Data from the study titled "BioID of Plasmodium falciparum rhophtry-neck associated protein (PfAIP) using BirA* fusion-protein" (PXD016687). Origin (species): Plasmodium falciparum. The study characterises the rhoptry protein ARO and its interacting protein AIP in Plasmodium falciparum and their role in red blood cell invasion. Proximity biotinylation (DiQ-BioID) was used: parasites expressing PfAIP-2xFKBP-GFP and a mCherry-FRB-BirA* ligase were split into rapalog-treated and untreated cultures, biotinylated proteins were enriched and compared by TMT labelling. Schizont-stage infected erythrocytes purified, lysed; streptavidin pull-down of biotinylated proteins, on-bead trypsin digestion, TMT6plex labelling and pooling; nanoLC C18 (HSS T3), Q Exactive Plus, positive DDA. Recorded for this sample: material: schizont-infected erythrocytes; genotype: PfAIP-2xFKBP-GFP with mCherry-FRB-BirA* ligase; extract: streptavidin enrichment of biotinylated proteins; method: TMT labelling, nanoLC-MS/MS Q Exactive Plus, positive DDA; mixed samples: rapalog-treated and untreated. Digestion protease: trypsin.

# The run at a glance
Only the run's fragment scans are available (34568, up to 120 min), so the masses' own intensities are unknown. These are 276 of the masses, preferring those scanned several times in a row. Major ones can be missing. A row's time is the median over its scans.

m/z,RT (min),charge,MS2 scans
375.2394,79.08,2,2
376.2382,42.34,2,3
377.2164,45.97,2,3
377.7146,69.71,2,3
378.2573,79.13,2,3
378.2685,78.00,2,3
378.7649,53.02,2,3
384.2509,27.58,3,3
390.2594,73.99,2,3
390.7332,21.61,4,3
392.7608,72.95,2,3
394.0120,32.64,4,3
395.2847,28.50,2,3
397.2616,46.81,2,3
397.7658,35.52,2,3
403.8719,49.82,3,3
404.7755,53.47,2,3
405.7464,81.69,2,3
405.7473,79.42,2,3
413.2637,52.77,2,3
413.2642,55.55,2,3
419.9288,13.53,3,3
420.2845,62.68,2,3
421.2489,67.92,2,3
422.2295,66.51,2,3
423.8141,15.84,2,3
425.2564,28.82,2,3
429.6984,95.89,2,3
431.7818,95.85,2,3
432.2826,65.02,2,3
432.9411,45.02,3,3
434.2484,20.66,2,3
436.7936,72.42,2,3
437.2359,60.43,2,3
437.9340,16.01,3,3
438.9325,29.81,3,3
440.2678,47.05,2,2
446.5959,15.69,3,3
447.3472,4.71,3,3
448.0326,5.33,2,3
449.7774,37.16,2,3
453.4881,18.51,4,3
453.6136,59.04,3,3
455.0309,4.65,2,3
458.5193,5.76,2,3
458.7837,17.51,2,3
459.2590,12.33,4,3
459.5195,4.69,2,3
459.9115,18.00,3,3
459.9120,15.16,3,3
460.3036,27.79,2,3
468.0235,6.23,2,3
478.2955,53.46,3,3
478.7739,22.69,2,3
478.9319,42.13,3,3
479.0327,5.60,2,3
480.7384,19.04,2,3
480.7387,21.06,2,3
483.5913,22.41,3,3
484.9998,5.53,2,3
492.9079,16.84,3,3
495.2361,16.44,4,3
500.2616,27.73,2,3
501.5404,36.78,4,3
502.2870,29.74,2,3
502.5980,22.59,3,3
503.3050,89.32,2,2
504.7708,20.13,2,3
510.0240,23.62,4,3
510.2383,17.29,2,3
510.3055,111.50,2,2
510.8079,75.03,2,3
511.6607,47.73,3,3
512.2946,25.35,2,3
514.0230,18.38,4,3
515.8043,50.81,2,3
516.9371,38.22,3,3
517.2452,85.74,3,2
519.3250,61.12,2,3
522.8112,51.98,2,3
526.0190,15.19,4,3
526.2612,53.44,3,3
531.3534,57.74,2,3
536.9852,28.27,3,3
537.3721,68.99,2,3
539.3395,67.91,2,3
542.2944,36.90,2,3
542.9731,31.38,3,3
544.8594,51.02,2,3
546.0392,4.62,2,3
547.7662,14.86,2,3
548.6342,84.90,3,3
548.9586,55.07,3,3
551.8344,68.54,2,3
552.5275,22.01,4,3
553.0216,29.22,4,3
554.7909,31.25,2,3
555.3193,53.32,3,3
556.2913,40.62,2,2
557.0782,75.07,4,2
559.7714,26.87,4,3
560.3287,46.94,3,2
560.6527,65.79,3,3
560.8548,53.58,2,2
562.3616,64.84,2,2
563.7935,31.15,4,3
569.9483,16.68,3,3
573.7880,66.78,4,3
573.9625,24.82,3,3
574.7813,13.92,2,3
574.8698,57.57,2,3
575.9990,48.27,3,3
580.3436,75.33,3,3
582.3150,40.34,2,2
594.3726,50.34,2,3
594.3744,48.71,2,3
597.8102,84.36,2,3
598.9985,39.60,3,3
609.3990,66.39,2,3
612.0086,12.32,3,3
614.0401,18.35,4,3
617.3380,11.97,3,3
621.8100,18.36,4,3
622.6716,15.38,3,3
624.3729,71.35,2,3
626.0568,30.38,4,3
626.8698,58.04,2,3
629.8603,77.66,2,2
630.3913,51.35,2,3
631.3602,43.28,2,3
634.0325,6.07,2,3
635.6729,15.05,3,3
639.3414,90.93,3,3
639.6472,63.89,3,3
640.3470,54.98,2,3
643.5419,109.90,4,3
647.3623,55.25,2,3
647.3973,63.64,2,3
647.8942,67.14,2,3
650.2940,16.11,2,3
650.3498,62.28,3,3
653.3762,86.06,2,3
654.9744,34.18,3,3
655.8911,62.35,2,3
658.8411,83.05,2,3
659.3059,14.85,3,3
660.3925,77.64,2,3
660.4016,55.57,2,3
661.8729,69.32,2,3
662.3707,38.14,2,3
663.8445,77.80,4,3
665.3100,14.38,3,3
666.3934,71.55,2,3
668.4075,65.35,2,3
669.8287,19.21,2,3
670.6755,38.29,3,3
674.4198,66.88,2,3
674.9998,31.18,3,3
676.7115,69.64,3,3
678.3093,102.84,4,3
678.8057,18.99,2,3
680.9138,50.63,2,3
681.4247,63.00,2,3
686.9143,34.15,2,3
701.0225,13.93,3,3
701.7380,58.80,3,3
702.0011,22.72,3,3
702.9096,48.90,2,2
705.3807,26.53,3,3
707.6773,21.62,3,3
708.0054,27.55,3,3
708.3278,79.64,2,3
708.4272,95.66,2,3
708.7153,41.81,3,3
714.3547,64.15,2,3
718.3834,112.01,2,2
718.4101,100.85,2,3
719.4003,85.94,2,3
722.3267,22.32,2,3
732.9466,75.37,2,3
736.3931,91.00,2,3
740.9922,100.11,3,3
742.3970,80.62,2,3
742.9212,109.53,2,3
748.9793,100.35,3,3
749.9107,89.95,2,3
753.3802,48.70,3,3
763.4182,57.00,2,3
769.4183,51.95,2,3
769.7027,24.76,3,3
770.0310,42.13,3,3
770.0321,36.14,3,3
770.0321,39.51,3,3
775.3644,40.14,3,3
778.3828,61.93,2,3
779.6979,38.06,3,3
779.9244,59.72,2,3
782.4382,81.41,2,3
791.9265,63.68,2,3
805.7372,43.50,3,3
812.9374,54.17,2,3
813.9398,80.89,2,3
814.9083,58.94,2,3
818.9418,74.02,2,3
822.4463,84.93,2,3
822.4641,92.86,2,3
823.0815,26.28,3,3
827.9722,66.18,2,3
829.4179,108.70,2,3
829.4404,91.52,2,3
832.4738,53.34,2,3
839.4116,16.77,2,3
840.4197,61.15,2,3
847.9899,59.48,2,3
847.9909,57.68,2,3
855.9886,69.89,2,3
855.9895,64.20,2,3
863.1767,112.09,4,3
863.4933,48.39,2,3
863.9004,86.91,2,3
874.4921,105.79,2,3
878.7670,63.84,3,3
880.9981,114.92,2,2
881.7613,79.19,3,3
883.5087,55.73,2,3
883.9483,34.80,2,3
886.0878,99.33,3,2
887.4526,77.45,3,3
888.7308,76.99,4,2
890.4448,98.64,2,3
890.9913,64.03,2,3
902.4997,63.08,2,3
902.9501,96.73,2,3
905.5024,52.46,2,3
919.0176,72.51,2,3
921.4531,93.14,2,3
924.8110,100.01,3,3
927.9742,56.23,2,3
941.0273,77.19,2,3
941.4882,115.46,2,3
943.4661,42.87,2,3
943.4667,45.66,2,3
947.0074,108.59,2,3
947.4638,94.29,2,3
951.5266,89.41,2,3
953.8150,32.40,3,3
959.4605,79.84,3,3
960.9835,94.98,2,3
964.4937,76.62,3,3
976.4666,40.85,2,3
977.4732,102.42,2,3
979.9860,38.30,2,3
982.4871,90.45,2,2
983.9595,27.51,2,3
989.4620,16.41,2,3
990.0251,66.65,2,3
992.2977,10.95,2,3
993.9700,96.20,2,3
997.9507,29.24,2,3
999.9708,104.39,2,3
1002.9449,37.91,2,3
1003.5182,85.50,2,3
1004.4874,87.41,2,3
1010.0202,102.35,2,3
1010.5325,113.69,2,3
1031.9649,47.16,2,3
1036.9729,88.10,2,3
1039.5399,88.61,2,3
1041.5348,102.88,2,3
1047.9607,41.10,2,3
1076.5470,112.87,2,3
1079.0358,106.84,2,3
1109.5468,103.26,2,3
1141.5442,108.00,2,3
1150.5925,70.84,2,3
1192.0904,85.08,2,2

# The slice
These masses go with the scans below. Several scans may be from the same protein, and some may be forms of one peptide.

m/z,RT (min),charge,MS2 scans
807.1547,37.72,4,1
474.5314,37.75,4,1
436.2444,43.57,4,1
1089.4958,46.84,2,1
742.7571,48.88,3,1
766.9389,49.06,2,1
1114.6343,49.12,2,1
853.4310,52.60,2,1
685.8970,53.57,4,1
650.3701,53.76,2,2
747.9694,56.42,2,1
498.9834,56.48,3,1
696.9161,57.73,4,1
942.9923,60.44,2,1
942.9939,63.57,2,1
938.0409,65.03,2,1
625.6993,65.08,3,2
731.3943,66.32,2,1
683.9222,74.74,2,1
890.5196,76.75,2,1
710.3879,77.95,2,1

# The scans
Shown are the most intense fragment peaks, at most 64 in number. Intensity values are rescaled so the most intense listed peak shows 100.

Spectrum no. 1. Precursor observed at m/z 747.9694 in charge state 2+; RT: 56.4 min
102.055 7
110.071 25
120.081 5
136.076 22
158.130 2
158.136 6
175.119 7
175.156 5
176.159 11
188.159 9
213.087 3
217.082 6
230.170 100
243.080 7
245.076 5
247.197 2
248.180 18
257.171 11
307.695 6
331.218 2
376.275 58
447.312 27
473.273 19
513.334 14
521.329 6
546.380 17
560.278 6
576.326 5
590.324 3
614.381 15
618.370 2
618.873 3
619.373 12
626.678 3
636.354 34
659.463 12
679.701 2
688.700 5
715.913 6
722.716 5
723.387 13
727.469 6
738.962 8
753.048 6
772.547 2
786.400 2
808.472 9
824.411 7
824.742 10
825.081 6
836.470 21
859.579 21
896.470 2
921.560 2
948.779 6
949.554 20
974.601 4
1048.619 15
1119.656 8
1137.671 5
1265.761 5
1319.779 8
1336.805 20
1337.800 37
Peaks accounted for:
376.275  y1 +K[TMT6plex]
447.312  y2 +A
546.380  y3 +V
659.463  y4 +I
772.547  y5 +I
859.579  y6 +S
974.601  y7 +D
1137.671  y8 +Y
521.329  b2 +K[TMT6plex]Y
636.354  b3 +D
723.387  b4 +S
836.470  b5 +I
949.554  b6 +I
1048.619  b7 +V
1119.656  b8 +A
808.472  a5
921.560  a6
738.962  precursor-H2O^2
136.076  imm Y
230.170  whole tag
Top candidate: K[TMT6plex]YDSIIVAK[TMT6plex]
Chance of being right: 85%
Other possibilities: [TMT6plex]-KYDSIIVAK[TMT6plex] (prob. 10%)
These differ only in where the modification sits.
Source protein: Protein disulfide-isomerase (PDI, Q9GRI2)

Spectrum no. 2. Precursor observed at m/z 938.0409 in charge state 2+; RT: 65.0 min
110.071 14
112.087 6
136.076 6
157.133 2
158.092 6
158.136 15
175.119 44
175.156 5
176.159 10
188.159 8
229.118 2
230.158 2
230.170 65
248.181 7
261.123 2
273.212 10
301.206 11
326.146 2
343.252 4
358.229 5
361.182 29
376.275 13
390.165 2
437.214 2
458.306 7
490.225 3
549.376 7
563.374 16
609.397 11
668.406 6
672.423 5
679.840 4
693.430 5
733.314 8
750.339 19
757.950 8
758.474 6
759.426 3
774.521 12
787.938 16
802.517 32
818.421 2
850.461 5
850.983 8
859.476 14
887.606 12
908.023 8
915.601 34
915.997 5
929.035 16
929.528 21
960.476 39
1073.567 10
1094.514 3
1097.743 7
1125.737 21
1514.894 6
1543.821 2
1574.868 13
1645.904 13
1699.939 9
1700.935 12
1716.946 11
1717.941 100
Peaks accounted for:
175.119  y1 +R
361.182  y3 +GE
490.225  y4 +E
750.339  y6 +PY
960.476  y8 +PL
1073.567  y9 +I
759.426  y11^2 +SK[TMT6plex]
1574.868  y12 +G
787.938  y12^2
301.206  b1 +[TMT6plex]-A
358.229  b2 +G
802.517  b4 +SK[TMT6plex]
915.601  b5 +I
1125.737  b7 +PL
563.374  b7^2
693.430  b9^2 +PY
1514.894  b10 +E
757.950  b10^2
850.983  b12^2 +GE
158.092  y1-NH3
733.314  y6-NH3
273.212  a1
774.521  a4
887.606  a5
1097.743  a7
929.035  precursor-H2O^2
929.528  precursor-NH3^2
261.123  int. PY
390.165  int. PYE
112.087  imm R-NH3
136.076  imm Y
230.170  whole tag
Top candidate: [TMT6plex]-AGSK[TMT6plex]IPLPYEGER
Chance of being right: 99%
Source protein: Protein disulfide-isomerase (PDI, Q9GRI2)

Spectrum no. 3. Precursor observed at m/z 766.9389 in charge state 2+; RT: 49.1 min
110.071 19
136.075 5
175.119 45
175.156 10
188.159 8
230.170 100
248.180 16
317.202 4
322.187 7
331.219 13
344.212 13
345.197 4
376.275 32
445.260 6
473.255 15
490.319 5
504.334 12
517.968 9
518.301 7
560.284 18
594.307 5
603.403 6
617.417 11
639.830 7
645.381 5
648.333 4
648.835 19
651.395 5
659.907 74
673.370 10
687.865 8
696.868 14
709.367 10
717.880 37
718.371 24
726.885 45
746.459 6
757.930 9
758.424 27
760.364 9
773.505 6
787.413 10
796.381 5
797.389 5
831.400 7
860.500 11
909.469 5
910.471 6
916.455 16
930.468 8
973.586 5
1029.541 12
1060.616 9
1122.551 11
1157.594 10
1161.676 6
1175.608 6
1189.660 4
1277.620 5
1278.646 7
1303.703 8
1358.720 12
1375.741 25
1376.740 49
Peaks accounted for:
376.275  y1 +K[TMT6plex]
504.334  y2 +Q
617.417  y3 +L
746.459  y4 +E
860.500  y5 +N
973.586  y6 +I
1060.616  y7 +S
1189.660  y8 +E
344.212  b1 +[TMT6plex]-N
473.255  b2 +E
560.284  b3 +S
673.370  b4 +I
787.413  b5 +N
916.455  b6 +E
1029.541  b7 +L
1157.594  b8 +Q
445.260  a2
757.930  precursor-H2O^2
758.424  precursor-NH3^2
230.170  whole tag
Top candidate: [TMT6plex]-NESINELQK[TMT6plex]
Chance of being right: 99%
Source protein: Pfmc-2TM Maurer's cleft two transmembrane protein (PF3D7_0101300, B9ZSH7)

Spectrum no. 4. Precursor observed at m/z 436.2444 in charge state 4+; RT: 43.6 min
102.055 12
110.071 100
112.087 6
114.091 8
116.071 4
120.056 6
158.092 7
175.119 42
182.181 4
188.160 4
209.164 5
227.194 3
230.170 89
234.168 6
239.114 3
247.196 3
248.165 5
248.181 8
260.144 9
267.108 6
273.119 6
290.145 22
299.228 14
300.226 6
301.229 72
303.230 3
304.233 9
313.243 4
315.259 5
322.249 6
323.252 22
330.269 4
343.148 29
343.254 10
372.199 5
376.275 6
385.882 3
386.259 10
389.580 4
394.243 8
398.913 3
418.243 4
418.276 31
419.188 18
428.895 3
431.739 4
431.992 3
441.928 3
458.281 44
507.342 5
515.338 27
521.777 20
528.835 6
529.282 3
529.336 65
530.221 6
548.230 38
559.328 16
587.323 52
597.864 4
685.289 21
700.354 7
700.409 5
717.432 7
Peaks accounted for:
175.119  y1 +R
290.145  y2 +D
419.188  y3 +E
548.230  y4 +E
685.289  y5 +H
343.148  y5^2
521.777  y6^2 +K[TMT6plex]
385.882  y7^3 +I
428.895  y8^3 +E
700.354  y9^2 +D
343.254  b1 +[TMT6plex]-I
458.281  b2 +D
587.323  b3 +E
700.409  b4 +I
529.336  b5^2 +K[TMT6plex]
597.864  b6^2 +H
398.913  b6^3
441.928  b7^3 +E
158.092  y1-NH3
273.119  y2-NH3
530.221  y4-H2O
315.259  a1
559.328  a3
431.739  precursor-H2O^4
239.114  int. HE-CO
267.108  int. HE
102.055  imm E
110.071  imm H
112.087  imm R-NH3
230.170  whole tag
431.992  precursor-H2O^4 iso1
Top candidate: [TMT6plex]-IDEIK[TMT6plex]HEEDR
Chance of being right: 99%
Source protein: Dynamin N-terminal domain-containing protein (PF3D7_0821000, Q8IB44)

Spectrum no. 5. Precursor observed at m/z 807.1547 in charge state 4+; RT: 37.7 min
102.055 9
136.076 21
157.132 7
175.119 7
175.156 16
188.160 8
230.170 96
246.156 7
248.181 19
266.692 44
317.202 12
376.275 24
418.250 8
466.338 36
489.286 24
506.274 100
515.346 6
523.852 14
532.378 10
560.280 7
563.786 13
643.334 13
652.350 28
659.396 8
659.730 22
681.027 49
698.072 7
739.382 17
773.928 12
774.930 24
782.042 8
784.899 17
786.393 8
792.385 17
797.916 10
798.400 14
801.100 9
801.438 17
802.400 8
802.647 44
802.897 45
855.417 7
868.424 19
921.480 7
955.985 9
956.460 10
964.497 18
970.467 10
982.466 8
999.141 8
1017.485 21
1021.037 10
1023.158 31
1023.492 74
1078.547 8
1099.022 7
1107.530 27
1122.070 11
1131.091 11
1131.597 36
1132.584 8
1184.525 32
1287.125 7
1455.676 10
Peaks accounted for:
376.275  y1 +K[TMT6plex]
532.378  y2 +R
266.692  y2^2
506.274  y6^2
563.786  y7^2 +D
964.497  y12^2
643.334  y12^3
1021.037  y13^2 +I
681.027  y13^3
1078.547  y14^2 +D
1122.070  y15^2 +S
786.393  y16^3 +N
1287.125  y18^2 +SE
317.202  b1 +[TMT6plex]-S
418.250  b2 +T
489.286  b3 +A
652.350  b4 +Y
739.382  b5 +S
868.424  b6 +E
982.466  b7 +N
1184.525  b9 +SD
1107.530  b16^2
515.346  y2-NH3
955.985  y12-NH3^2
1099.022  b16-NH3^2
802.400  precursor-H2O^4
802.647  precursor-NH3^4
102.055  imm E
136.076  imm Y
230.170  whole tag
802.897  precursor-NH3^4 iso1
Top candidate: [TMT6plex]-STAYSENSDISNNK[TMT6plex]EDYNSDRK[TMT6plex] with an M+1 precursor
Chance of being right: 99%
Source protein: Dynamin N-terminal domain-containing protein (PF3D7_0821000, Q8IB44)

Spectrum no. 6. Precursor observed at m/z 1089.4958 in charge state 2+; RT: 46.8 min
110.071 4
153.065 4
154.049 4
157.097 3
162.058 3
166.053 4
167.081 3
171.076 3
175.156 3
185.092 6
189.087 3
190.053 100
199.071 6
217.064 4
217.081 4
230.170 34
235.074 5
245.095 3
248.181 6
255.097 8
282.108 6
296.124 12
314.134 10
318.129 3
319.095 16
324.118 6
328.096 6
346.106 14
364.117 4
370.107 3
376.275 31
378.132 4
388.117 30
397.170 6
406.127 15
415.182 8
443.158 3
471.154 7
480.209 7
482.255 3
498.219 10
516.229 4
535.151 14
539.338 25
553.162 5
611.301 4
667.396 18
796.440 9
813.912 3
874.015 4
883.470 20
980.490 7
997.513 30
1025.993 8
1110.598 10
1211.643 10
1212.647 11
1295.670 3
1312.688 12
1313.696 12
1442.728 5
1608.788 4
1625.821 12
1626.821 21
Peaks accounted for:
376.275  y1 +K[TMT6plex]
539.338  y2 +Y
667.396  y3 +Q
796.440  y4 +E
883.470  y5 +S
997.513  y6 +N
1110.598  y7 +I
1211.643  y8 +T
1312.688  y9 +T
1625.821  y12 +PSE
190.053  b1 +[Acetyl]-M[Oxidation]
319.095  b2 +E
406.127  b3 +S
553.162  b4 +M[Oxidation]
980.490  y6-NH3
1295.670  y9-NH3
1608.788  y12-NH3
255.097  b2-CH4SO
388.117  b3-H2O
535.151  b4-H2O
162.058  a1
378.132  a3
157.097  int. PS-CO
167.081  int. PS-H2O
185.092  int. PS
189.087  int. ES-CO
199.071  int. ES-H2O
217.064  int. SM[Oxidation]-H2O
217.081  int. ES
235.074  int. SM[Oxidation]
245.095  int. M[Oxidation]P
296.124  int. PSE-H2O
314.134  int. PSE
318.129  int. SET
346.106  int. ESM[Oxidation]-H2O
364.117  int. ESM[Oxidation]
415.182  int. PSET
516.229  int. PSETT
230.170  whole tag
1212.647  y8 iso1
1313.696  y9 iso1
1626.821  y12 iso1
Top candidate: [Acetyl]-M[Oxidation]ESM[Oxidation]PSETTINSEQYK[TMT6plex]
Chance of being right: 99%
Source protein: Dynamin N-terminal domain-containing protein (PF3D7_0821000, Q8IB44)

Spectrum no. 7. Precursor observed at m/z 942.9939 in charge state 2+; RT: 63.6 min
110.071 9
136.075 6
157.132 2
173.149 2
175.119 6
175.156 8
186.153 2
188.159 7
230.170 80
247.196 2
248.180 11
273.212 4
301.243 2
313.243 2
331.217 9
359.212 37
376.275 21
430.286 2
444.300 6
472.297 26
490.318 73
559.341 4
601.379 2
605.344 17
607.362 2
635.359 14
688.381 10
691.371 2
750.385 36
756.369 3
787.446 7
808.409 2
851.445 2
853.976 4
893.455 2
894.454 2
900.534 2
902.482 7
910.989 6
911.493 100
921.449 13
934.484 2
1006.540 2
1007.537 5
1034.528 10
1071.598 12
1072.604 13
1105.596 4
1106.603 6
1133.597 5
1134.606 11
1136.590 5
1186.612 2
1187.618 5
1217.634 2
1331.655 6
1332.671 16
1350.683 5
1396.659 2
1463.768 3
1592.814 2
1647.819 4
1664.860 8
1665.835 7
Peaks accounted for:
376.275  y1 +K[TMT6plex]
490.318  y2 +N
605.344  y3 +N[Deamidated]
851.445  y5 +VM[Oxidation]
359.212  b1 +[TMT6plex]-E
472.297  b2 +L
635.359  b3 +Y
750.385  b4 +N[Deamidated]
921.449  b6 +GN
1034.528  b7 +I
1133.597  b8 +V
688.381  y4-CH4SO
787.446  y5-CH4SO
900.534  y6-CH4SO
1071.598  y8-CH4SO
1396.659  y10-NH3
331.217  a1
444.300  a2
607.362  a3
893.455  a6
1006.540  a7
910.989  precursor-CH4SO^2
934.484  precursor-NH3^2
136.075  imm Y
230.170  whole tag
1072.604  y8-CH4SO iso1
Top candidate: [TMT6plex]-ELYN[Deamidated]GNIVM[Oxidation]N[Deamidated]NK[TMT6plex]
Chance of being right: 95%
Source protein: Dynamin N-terminal domain-containing protein (PF3D7_0821000, Q8IB44)

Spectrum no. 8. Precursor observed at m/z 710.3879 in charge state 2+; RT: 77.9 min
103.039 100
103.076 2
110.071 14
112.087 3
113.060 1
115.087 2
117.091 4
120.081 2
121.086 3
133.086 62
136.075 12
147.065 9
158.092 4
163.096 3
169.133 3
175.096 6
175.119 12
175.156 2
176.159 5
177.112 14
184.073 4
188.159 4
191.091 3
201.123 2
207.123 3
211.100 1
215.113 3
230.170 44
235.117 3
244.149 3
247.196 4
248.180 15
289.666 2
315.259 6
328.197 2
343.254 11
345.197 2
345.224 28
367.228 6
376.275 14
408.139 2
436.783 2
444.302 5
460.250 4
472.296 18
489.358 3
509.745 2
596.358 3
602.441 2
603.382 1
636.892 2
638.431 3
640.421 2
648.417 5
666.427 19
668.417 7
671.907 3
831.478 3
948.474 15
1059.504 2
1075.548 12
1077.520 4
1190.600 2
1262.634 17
Peaks accounted for:
175.119  y1 +R
345.224  y3 +LG
460.250  y4 +D
948.474  y8
1077.520  y9 +E
343.254  b1 +[TMT6plex]-L
472.296  b2 +E
668.417  b4 +PV
831.478  b5 +Y
1075.548  b7 +ED
158.092  y1-NH3
215.113  y2-NH3
328.197  y3-NH3
1059.504  y9-H2O
315.259  a1
444.302  a2
640.421  a4
408.139  int. YED
112.087  imm R-NH3
136.075  imm Y
230.170  whole tag
Top candidate: [TMT6plex]-LEPVYEDLGR
Chance of being right: 99%
Source protein: Protein disulfide-isomerase (PDI, Q9GRI2)

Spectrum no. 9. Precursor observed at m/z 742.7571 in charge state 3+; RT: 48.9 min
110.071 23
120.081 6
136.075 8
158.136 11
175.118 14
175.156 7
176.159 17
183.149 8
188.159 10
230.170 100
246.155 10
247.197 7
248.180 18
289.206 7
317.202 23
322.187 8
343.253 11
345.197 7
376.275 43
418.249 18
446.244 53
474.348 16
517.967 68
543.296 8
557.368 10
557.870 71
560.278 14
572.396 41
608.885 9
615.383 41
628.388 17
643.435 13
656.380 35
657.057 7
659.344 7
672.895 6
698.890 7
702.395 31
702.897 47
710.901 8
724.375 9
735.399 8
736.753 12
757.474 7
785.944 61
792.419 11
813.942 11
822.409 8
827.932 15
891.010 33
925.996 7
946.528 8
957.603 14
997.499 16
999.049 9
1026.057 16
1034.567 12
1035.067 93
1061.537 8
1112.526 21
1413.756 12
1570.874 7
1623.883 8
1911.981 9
Peaks accounted for:
376.275  y1 +K[TMT6plex]
572.396  y3 +PV
643.435  y4 +A
757.474  y5 +N
557.870  y6^2 +K[TMT6plex]
615.383  y7^2 +D
672.895  y8^2 +D
1570.874  y10 +PE
785.944  y10^2
891.010  y12^2 +PI
317.202  b1 +[TMT6plex]-S
446.244  b2 +E
543.296  b3 +P
656.380  b4 +I
997.499  b7 +PED
1112.526  b8 +D
735.399  b9^2 +K[TMT6plex]
792.419  b10^2 +N
827.932  b11^2 +A
925.996  b13^2 +PV
946.528  y13-H2O^2
289.206  a1
418.249  a2
628.388  a4
736.753  precursor-H2O^3
230.170  whole tag
Top candidate: [TMT6plex]-SEPIPEDDK[TMT6plex]NAPVK[TMT6plex]
Chance of being right: 99%
Source protein: Protein disulfide-isomerase (PDI, Q9GRI2)

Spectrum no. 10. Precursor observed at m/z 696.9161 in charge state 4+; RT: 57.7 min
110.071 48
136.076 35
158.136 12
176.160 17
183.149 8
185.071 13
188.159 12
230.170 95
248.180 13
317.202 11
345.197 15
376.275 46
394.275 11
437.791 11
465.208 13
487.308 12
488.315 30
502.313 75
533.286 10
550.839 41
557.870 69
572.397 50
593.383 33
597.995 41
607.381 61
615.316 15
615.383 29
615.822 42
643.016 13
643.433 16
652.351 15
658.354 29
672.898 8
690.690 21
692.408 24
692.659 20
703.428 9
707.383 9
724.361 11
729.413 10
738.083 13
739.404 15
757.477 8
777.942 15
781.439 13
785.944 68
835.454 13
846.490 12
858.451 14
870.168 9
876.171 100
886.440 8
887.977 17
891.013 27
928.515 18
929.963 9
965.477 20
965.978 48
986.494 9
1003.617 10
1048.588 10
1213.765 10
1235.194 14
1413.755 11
Peaks accounted for:
376.275  y1 +K[TMT6plex]
572.397  y3 +PV
643.433  y4 +A
757.477  y5 +N
557.870  y6^2 +K[TMT6plex]
615.383  y7^2 +D
672.898  y8^2 +D
785.944  y10^2 +PE
891.013  y12^2 +PI
317.202  b1 +[TMT6plex]-S
394.275  b3^2 +LK[TMT6plex]
437.791  b4^2 +S
1003.617  b5 +E
502.313  b5^2
550.839  b6^2 +P
1213.765  b7 +I
607.381  b7^2
777.942  b10^2 +PED
835.454  b11^2 +D
738.083  b14^3 +K[TMT6plex]NA
692.408  precursor-NH3^4
230.170  whole tag
692.659  precursor-NH3^4 iso1
Top candidate: [TMT6plex]-SLK[TMT6plex]SEPIPEDDK[TMT6plex]NAPVK[TMT6plex] with an M+1 precursor
Chance of being right: 99%
Source protein: Protein disulfide-isomerase (PDI, Q9GRI2)

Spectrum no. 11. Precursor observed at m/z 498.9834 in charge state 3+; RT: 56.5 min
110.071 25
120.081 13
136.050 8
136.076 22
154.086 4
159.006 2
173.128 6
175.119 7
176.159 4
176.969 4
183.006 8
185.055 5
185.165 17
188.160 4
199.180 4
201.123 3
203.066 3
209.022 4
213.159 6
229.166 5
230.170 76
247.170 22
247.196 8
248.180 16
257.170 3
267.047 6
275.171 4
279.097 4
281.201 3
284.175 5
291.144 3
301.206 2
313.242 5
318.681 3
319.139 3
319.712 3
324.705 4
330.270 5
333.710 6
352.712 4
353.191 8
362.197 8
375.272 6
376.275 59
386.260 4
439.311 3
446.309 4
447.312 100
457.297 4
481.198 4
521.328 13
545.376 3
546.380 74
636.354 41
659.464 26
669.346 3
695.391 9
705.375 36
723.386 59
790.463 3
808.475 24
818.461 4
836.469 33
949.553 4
The same neutral mass as scan 1, in a different charge state and at about the same time. Shared peaks include scan 1's b3, b4, b5, b6, y1, y2, y3 and y4.
Peaks accounted for:
376.275  y1 +K[TMT6plex]
447.312  y2 +A
546.380  y3 +V
659.464  y4 +I
521.328  b2 +K[TMT6plex]Y
636.354  b3 +D
318.681  b3^2
723.386  b4 +S
362.197  b4^2
836.469  b5 +I
949.553  b6 +I
705.375  b4-H2O
353.191  b4-H2O^2
818.461  b5-H2O
330.270  a1
695.391  a4
808.475  a5
173.128  int. SI-CO
185.055  int. DS-H2O
185.165  int. IV-CO
201.123  int. SI
203.066  int. DS
213.159  int. IV
279.097  int. YD
136.076  imm Y
230.170  whole tag
Top candidate: K[TMT6plex]YDSIIVAK[TMT6plex]
Chance of being right: 95%
Source protein: Protein disulfide-isomerase (PDI, Q9GRI2)

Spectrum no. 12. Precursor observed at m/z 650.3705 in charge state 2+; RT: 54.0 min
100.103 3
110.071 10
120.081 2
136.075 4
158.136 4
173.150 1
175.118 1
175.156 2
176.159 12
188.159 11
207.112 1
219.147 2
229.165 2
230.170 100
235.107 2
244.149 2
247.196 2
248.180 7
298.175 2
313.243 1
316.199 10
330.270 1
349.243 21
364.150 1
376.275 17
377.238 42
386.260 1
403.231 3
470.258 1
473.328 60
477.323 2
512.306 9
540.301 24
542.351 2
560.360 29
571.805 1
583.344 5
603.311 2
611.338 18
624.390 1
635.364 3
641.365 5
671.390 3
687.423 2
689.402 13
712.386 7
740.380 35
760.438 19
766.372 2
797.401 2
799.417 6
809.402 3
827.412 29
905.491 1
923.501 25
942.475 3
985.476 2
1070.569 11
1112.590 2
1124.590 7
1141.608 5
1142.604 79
Peaks accounted for:
376.275  y1 +K[TMT6plex]
473.328  y2 +P
560.360  y3 +S
689.402  y4 +E
760.438  y5 +A
923.501  y6 +Y
377.238  b1 +[TMT6plex]-F
540.301  b2 +Y
611.338  b3 +A
740.380  b4 +E
827.412  b5 +S
542.351  y3-H2O
671.390  y4-H2O
905.491  y6-H2O
809.402  b5-H2O
349.243  a1
512.306  a2
583.344  a3
712.386  a4
799.417  a5
641.365  precursor-H2O^2
207.112  int. YA-CO
235.107  int. YA
364.150  int. YAE
120.081  imm F
136.075  imm Y
230.170  whole tag
Top candidate: [TMT6plex]-FYAESPK[TMT6plex]
Chance of being right: 99%
Source protein: Protein disulfide-isomerase (PDI, Q9GRI2)

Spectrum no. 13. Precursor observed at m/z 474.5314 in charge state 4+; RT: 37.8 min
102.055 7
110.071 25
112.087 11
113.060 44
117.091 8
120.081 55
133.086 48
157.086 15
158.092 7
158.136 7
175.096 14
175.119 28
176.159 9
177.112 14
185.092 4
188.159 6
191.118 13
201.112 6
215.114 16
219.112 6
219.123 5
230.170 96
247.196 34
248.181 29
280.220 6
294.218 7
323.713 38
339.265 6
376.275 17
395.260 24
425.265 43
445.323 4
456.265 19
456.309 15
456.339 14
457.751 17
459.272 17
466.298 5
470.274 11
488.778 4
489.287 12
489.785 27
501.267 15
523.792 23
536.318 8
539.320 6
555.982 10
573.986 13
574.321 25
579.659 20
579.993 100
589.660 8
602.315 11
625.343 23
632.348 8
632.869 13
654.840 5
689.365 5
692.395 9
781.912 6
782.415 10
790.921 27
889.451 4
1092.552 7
Peaks accounted for:
175.119  y1 +R
323.713  y3^2 +K[TMT6plex]N
459.272  y6^2 +VGD
523.792  y7^2 +E
654.840  y9^2 +FN[Deamidated]
294.218  b1^2 +[TMT6plex]-K[TMT6plex]
425.265  b3^2 +FN[Deamidated]
489.785  b4^2 +E
539.320  b5^2 +V
625.343  b7^2 +GD
536.318  b8^3 +K[TMT6plex]
158.092  y1-NH3
470.274  precursor-NH3^4
102.055  imm E
112.087  imm R-NH3
120.081  imm F
230.170  whole tag
Top candidate: [TMT6plex]-K[TMT6plex]FN[Deamidated]EVGDK[TMT6plex]NR
Chance of being right: 99%
Source protein: Protein disulfide-isomerase (PDI, Q9GRI2)

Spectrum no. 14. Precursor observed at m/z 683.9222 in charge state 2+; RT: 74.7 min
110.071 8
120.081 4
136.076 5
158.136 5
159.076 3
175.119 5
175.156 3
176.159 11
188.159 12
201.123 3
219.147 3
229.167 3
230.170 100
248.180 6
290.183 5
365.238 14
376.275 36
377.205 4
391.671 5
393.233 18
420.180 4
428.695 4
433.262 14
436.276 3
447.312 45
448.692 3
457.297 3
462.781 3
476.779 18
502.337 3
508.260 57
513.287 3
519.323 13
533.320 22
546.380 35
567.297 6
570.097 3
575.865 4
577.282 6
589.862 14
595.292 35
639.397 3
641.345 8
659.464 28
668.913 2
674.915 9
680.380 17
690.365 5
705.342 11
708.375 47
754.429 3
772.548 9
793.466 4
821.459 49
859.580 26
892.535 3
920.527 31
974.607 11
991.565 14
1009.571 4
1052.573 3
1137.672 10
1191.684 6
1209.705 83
Relative to scan 1, this peptide measures about 128.09 Da lighter. The peaks in common include that scan's y1, y2, y3, y4, y5, y6 and y7. Moved by the same mass: scan 1's b2 to 393.233 (b1 here), b3 to 508.260 (b2 here), b4 to 595.292 (b3 here), b5 to 708.375 (b4 here), b6 to 821.459 (b5 here).
Peaks accounted for:
376.275  y1 +K[TMT6plex]
447.312  y2 +A
546.380  y3 +V
659.464  y4 +I
772.548  y5 +I
859.580  y6 +S
974.607  y7 +D
393.233  b1 +[TMT6plex]-Y
508.260  b2 +D
595.292  b3 +S
708.375  b4 +I
821.459  b5 +I
920.527  b6 +V
991.565  b7 +A
577.282  b3-H2O
690.365  b4-H2O
365.238  a1
567.297  a3
680.380  a4
793.466  a5
892.535  a6
674.915  precursor-H2O^2
201.123  int. SI
136.076  imm Y
230.170  whole tag
Top candidate: [TMT6plex]-YDSIIVAK[TMT6plex]
Chance of being right: 99%
Source protein: Protein disulfide-isomerase (PDI, Q9GRI2)

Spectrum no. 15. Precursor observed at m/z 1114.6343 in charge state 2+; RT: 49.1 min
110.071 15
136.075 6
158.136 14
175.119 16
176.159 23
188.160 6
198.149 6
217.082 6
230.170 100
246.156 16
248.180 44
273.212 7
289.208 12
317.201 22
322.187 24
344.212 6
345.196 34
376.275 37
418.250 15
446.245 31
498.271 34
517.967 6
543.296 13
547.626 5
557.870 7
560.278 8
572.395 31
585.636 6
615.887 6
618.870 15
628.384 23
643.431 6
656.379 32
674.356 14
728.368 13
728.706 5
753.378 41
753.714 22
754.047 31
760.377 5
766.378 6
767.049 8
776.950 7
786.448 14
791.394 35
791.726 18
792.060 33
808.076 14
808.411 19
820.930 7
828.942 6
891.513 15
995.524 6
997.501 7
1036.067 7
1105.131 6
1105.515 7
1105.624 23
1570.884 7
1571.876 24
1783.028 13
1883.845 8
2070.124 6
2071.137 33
Peaks accounted for:
376.275  y1 +K[TMT6plex]
572.395  y3 +PV
643.431  y4 +A
1570.884  y10
317.201  b1 +[TMT6plex]-S
446.245  b2 +E
543.296  b3 +P
656.379  b4 +I
997.501  b7 +PED
289.208  a1
418.250  a2
628.384  a4
230.170  whole tag
1571.876  y10 iso1
Top candidate: [TMT6plex]-SEPIPEDDK[TMT6plex]NAPVK[TMT6plex] with an M+2 precursor
Chance of being right: 98%
Source protein: Protein disulfide-isomerase (PDI, Q9GRI2)

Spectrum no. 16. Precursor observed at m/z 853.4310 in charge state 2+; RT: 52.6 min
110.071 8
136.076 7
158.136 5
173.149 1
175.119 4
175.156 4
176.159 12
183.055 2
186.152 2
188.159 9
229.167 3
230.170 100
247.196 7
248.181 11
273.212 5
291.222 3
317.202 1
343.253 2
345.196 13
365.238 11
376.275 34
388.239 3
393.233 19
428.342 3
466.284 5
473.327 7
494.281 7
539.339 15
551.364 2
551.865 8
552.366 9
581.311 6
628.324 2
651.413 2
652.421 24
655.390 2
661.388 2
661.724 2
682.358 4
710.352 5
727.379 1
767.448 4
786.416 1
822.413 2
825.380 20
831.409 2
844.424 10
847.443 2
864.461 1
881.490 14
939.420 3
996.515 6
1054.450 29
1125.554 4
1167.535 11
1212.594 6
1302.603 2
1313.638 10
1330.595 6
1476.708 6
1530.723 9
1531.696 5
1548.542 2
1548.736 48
Peaks accounted for:
376.275  y1 +K[TMT6plex]
539.339  y2 +Y
652.421  y3 +L
767.448  y4 +D
881.490  y5 +N
996.515  y6 +D
1125.554  y7 +E
1212.594  y8 +S
1313.638  y9 +T
393.233  b1 +[TMT6plex]-Y
494.281  b2 +T
581.311  b3 +S
710.352  b4 +E
825.380  b5 +D
939.420  b6 +N
1054.450  b7 +D
1167.535  b8 +L
1330.595  b9 +Y
864.461  y5-NH3
365.238  a1
466.284  a2
682.358  a4
1302.603  a9
844.424  precursor-H2O^2
136.076  imm Y
230.170  whole tag
Top candidate: [TMT6plex]-YTSEDNDLYK[TMT6plex]
Chance of being right: 90%
Source protein: Protein disulfide-isomerase (PDI, Q9GRI2)

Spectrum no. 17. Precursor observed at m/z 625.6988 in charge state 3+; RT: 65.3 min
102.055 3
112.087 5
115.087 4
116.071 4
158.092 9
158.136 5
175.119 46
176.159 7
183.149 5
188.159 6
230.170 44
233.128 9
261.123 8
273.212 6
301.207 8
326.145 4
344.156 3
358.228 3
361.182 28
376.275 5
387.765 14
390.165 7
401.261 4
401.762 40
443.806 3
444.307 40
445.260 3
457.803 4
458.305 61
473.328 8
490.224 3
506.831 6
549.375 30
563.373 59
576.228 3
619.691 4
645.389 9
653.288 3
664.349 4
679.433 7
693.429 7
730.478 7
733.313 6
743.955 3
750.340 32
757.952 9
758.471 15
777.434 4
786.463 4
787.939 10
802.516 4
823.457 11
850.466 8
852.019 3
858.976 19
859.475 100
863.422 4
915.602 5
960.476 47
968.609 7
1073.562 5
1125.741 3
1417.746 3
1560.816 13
Same neutral mass as scan 2, in a different charge state and at about the same time. The peaks in common include that scan's b10^2, y1, y3, y4, y6, y8, y9 and y12^2.
Peaks accounted for:
175.119  y1 +R
361.182  y3 +GE
490.224  y4 +E
653.288  y5 +Y
750.340  y6 +P
863.422  y7 +L
960.476  y8 +P
1073.562  y9 +I
787.939  y12^2 +GSK[TMT6plex]
301.207  b1 +[TMT6plex]-A
358.228  b2 +G
445.260  b3 +S
802.516  b4 +K[TMT6plex]
401.762  b4^2
915.602  b5 +I
458.305  b5^2
506.831  b6^2 +P
1125.741  b7 +L
563.373  b7^2
693.429  b9^2 +PY
757.952  b10^2 +E
786.463  b11^2 +G
158.092  y1-NH3
344.156  y3-NH3
733.313  y6-NH3
273.212  a1
619.691  precursor-H2O^3
233.128  int. PY-CO
261.123  int. PY
390.165  int. PYE
576.228  int. PYEGE
102.055  imm E
112.087  imm R-NH3
230.170  whole tag
Top candidate: [TMT6plex]-AGSK[TMT6plex]IPLPYEGER
Chance of being right: 99%
Source protein: Protein disulfide-isomerase (PDI, Q9GRI2)

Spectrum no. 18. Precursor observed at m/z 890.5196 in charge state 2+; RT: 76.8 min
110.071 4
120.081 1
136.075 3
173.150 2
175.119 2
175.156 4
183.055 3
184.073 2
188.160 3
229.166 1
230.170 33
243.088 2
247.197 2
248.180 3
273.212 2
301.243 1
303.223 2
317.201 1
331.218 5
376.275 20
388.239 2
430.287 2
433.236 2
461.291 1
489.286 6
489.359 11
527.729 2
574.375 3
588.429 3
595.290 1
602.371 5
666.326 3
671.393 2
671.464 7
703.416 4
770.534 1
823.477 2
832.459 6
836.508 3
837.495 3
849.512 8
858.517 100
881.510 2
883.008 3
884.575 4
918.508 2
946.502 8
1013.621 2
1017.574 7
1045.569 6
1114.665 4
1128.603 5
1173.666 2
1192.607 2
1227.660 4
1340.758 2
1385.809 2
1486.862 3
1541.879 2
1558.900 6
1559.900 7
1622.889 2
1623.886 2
Peaks accounted for:
376.275  y1 +K[TMT6plex]
489.359  y2 +L
588.429  y3 +V
331.218  b1 +[TMT6plex]-T
388.239  b2 +G
489.286  b3 +T
602.371  b4 +L
703.416  b5 +T
832.459  b6 +E
946.502  b7 +N
1045.569  b8 +V
1192.607  b9 +M[Oxidation]
671.464  y4-CH4SO
770.534  y5-CH4SO
884.575  y6-CH4SO
1013.621  y7-CH4SO
1114.665  y8-CH4SO
1385.809  y11-CH4SO
1128.603  b9-CH4SO
1340.758  b11-CH4SO
303.223  a1
461.291  a3
574.375  a4
918.508  a7
1017.574  a8
858.517  precursor-CH4SO^2
881.510  precursor-H2O^2
230.170  whole tag
Top candidate: [TMT6plex]-TGTLTENVM[Oxidation]VLK[TMT6plex]
Chance of being right: 99%
Source protein: Phospholipid-transporting ATPase, putative (PF3D7_1223400, Q8I5I3)

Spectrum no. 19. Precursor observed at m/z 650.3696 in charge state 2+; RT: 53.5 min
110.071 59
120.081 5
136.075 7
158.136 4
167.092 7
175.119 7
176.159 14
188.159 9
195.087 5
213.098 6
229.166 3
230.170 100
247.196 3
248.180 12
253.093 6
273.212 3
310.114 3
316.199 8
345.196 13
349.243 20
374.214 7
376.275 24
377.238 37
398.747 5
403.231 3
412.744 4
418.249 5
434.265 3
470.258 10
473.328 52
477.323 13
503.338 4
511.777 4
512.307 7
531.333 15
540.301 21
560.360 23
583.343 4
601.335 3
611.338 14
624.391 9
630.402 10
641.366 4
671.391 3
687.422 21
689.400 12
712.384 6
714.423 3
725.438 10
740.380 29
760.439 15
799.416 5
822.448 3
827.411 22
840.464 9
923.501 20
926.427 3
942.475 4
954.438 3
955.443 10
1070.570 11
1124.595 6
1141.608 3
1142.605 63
Same precursor as scan 12. The peaks in common include that scan's b4, b5, y1, y2, y3, y4, y5 and y6.
Peaks accounted for:
376.275  y1 +K[TMT6plex]
473.328  y2 +P
560.360  y3 +S
689.400  y4 +E
760.439  y5 +A
923.501  y6 +Y
377.238  b1 +[TMT6plex]-F
540.301  b2 +Y
611.338  b3 +A
740.380  b4 +E
827.411  b5 +S
671.391  y4-H2O
349.243  a1
512.307  a2
583.343  a3
712.384  a4
799.416  a5
641.366  precursor-H2O^2
120.081  imm F
136.075  imm Y
230.170  whole tag
Top candidate: [TMT6plex]-FYAESPK[TMT6plex]
Chance of being right: 99%
Source protein: Protein disulfide-isomerase (PDI, Q9GRI2)

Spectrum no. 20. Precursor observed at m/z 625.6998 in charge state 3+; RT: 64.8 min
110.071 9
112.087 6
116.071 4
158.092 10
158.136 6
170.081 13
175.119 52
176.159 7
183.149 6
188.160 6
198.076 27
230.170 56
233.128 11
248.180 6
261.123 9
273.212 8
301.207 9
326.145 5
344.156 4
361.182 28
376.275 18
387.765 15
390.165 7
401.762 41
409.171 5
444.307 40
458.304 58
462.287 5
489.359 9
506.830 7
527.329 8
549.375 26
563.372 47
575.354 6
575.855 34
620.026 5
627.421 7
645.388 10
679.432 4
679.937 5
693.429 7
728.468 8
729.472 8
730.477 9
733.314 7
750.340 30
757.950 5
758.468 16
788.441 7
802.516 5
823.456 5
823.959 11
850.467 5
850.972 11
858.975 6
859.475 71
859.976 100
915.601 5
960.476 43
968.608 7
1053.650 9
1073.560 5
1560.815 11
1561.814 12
The same precursor as scan 17. The peaks in common include scan 17's b7^2, b9^2, b10^2, y1, y3, y6, y8 and y9.
Peaks accounted for:
175.119  y1 +R
361.182  y3 +GE
750.340  y6 +PYE
960.476  y8 +PL
1073.560  y9 +I
301.207  b1 +[TMT6plex]-A
802.516  b4 +GSK[TMT6plex]
401.762  b4^2
915.601  b5 +I
458.304  b5^2
506.830  b6^2 +P
563.372  b7^2 +L
693.429  b9^2 +PY
757.950  b10^2 +E
158.092  y1-NH3
344.156  y3-NH3
733.314  y6-NH3
273.212  a1
620.026  precursor-NH3^3
390.165  int. PYE
112.087  imm R-NH3
230.170  whole tag
Top candidate: [TMT6plex]-AGSK[TMT6plex]IPLPYEGER
Chance of being right: 99%
Source protein: Protein disulfide-isomerase (PDI, Q9GRI2)

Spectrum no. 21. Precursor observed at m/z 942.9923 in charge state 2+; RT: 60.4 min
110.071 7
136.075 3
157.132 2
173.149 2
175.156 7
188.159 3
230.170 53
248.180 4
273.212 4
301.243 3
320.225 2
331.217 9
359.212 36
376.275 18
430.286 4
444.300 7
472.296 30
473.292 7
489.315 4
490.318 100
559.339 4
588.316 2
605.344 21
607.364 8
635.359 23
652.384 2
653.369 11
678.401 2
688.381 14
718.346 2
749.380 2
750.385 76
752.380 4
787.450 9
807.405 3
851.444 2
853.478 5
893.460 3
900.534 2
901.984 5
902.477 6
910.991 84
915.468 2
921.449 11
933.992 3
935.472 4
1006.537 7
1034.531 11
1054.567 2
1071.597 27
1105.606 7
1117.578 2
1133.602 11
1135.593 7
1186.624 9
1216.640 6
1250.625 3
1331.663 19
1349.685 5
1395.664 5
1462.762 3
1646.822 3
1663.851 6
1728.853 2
The same precursor as scan 7, but 3 min earlier. Recurring here: that scan's b4, b6, b7, b8, y1, y2, y3 and y5.
Peaks accounted for:
376.275  y1 +K[TMT6plex]
490.318  y2 +N
605.344  y3 +N[Deamidated]
752.380  y4 +M[Oxidation]
851.444  y5 +V
1135.593  y8 +GNI
1250.625  y9 +N[Deamidated]
359.212  b1 +[TMT6plex]-E
472.296  b2 +L
635.359  b3 +Y
750.385  b4 +N[Deamidated]
807.405  b5 +G
921.449  b6 +N
1034.531  b7 +I
1133.602  b8 +V
1395.664  b10 +M[Oxidation]N[Deamidated]
473.292  y2-NH3
588.316  y3-NH3
688.381  y4-CH4SO
787.450  y5-CH4SO
900.534  y6-CH4SO
1071.597  y8-CH4SO
1186.624  y9-CH4SO
1349.685  y10-CH4SO
1462.762  y11-CH4SO
1216.640  b9-CH4SO
1331.663  b10-CH4SO
331.217  a1
444.300  a2
607.364  a3
893.460  a6
1006.537  a7
1105.606  a8
910.991  precursor-CH4SO^2
933.992  precursor-H2O^2
136.075  imm Y
230.170  whole tag
Top candidate: [TMT6plex]-ELYN[Deamidated]GNIVM[Oxidation]N[Deamidated]NK[TMT6plex]
Chance of being right: 99%
Source protein: Dynamin N-terminal domain-containing protein (PF3D7_0821000, Q8IB44)

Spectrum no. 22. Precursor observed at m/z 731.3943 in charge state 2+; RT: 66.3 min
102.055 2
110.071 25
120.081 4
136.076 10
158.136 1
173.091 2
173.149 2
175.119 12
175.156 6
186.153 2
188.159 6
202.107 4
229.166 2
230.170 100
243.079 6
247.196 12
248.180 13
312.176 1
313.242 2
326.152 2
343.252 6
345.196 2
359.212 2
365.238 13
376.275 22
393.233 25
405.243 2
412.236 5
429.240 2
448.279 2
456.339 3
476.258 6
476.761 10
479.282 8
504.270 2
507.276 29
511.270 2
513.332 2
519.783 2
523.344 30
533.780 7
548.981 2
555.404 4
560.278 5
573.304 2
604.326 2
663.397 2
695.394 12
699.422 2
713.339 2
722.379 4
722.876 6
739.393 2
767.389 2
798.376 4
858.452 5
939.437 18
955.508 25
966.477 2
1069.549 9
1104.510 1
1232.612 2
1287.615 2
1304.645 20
Peaks accounted for:
376.275  y1 +K[TMT6plex]
523.344  y2 +F
695.394  y4 +GD
858.452  y5 +Y
955.508  y6 +P
1069.549  y7 +N
393.233  b1 +[TMT6plex]-Y
507.276  b2 +N
604.326  b3 +P
767.389  b4 +Y
939.437  b6 +GD
365.238  a1
479.282  a2
739.393  a4
722.876  precursor-NH3^2
120.081  imm F
136.076  imm Y
230.170  whole tag
Top candidate: [TMT6plex]-YNPYGDFK[TMT6plex]
Chance of being right: 98%
Source protein: Phospholipid-transporting ATPase, putative (PF3D7_1223400, Q8I5I3)

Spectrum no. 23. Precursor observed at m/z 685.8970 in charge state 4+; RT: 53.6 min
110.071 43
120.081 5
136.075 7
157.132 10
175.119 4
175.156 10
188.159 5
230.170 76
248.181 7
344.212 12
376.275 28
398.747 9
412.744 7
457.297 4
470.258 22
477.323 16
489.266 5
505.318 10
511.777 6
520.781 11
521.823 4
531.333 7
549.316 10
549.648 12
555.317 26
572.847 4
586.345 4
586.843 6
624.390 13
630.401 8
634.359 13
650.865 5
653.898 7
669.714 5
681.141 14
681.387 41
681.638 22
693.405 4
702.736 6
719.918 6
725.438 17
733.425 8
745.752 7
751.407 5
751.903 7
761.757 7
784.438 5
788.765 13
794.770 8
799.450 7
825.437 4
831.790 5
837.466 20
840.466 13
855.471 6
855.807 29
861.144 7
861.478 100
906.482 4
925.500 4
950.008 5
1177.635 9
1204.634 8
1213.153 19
Peaks accounted for:
376.275  y1 +K[TMT6plex]
505.318  y2 +E
634.359  y3 +E
733.425  y4 +V
719.918  y8^2
784.438  y9^2 +E
344.212  b1 +[TMT6plex]-N
457.297  b2 +L
521.823  b5^2 +NK[TMT6plex]N
586.345  b6^2 +E
650.865  b7^2 +E
751.407  b9^2 +SN
681.141  precursor-NH3^4
120.081  imm F
230.170  whole tag
586.843  b6^2 iso1
681.387  precursor-NH3^4 iso1
681.638  precursor-NH3^4 iso2
751.903  b9^2 iso1
Top candidate: [TMT6plex]-NLNK[TMT6plex]NEESNFK[TMT6plex]VEEK[TMT6plex] with an M+2 precursor
Chance of being right: 90%
Source protein: Phospholipid-transporting ATPase, putative (PF3D7_1223400, Q8I5I3)

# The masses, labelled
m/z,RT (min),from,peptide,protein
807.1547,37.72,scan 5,[TMT6plex]-STAYSENSDISNNK[TMT6plex]EDYNSDRK[TMT6plex] with an M+1 precursor,Dynamin N-terminal domain-containing protein (Q8IB44)
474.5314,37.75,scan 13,[TMT6plex]-K[TMT6plex]FN[Deamidated]EVGDK[TMT6plex]NR,PDI
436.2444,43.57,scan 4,[TMT6plex]-IDEIK[TMT6plex]HEEDR,Dynamin N-terminal domain-containing protein (Q8IB44)
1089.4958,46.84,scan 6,[Acetyl]-M[Oxidation]ESM[Oxidation]PSETTINSEQYK[TMT6plex],Dynamin N-terminal domain-containing protein (Q8IB44)
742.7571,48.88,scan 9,[TMT6plex]-SEPIPEDDK[TMT6plex]NAPVK[TMT6plex],PDI
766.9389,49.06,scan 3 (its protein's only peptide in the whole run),[TMT6plex]-NESINELQK[TMT6plex],Pfmc-2TM Maurer's cleft two transmembrane protein (B9ZSH7) (rests on one peptide)
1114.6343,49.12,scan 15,[TMT6plex]-SEPIPEDDK[TMT6plex]NAPVK[TMT6plex] with an M+2 precursor,PDI
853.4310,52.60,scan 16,[TMT6plex]-YTSEDNDLYK[TMT6plex],PDI
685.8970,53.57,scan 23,[TMT6plex]-NLNK[TMT6plex]NEESNFK[TMT6plex]VEEK[TMT6plex] with an M+2 precursor,"Phospholipid-transporting ATPase, putative (Q8I5I3)"
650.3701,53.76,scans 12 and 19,[TMT6plex]-FYAESPK[TMT6plex],PDI
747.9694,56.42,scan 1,K[TMT6plex]YDSIIVAK[TMT6plex] (site uncertain),PDI
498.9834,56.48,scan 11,K[TMT6plex]YDSIIVAK[TMT6plex],PDI
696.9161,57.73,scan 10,[TMT6plex]-SLK[TMT6plex]SEPIPEDDK[TMT6plex]NAPVK[TMT6plex] with an M+1 precursor,PDI
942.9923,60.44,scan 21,[TMT6plex]-ELYN[Deamidated]GNIVM[Oxidation]N[Deamidated]NK[TMT6plex],Dynamin N-terminal domain-containing protein (Q8IB44)
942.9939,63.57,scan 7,[TMT6plex]-ELYN[Deamidated]GNIVM[Oxidation]N[Deamidated]NK[TMT6plex],Dynamin N-terminal domain-containing protein (Q8IB44)
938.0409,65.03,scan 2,[TMT6plex]-AGSK[TMT6plex]IPLPYEGER,PDI
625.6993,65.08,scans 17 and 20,[TMT6plex]-AGSK[TMT6plex]IPLPYEGER,PDI
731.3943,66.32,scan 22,[TMT6plex]-YNPYGDFK[TMT6plex],"Phospholipid-transporting ATPase, putative (Q8I5I3)"
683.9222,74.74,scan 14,[TMT6plex]-YDSIIVAK[TMT6plex],PDI
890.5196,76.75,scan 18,[TMT6plex]-TGTLTENVM[Oxidation]VLK[TMT6plex],"Phospholipid-transporting ATPase, putative (Q8I5I3)"
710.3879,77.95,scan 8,[TMT6plex]-LEPVYEDLGR,PDI

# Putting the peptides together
- Scans 1, 2, 8, 9, 10, 11, 12, 13, 14, 15, 16, 17, 19 and 20: 9 peptides of Protein disulfide-isomerase (PDI, Q9GRI2). These scans cover residues 165-184, 240-246, 341-357, 390-399, 403-411 and 437-449 of its 483 residues.
- Scans 4, 5, 6, 7 and 21: 4 peptides of Dynamin N-terminal domain-containing protein (PF3D7_0821000, Q8IB44). These scans cover residues 1-16, 29-50, 77-88 and 273-282 of its 514 residues.
- Scans 18, 22 and 23: 3 peptides of Phospholipid-transporting ATPase, putative (PF3D7_1223400, Q8I5I3). These scans cover residues 185-199, 387-394 and 736-747 of its 1618 residues.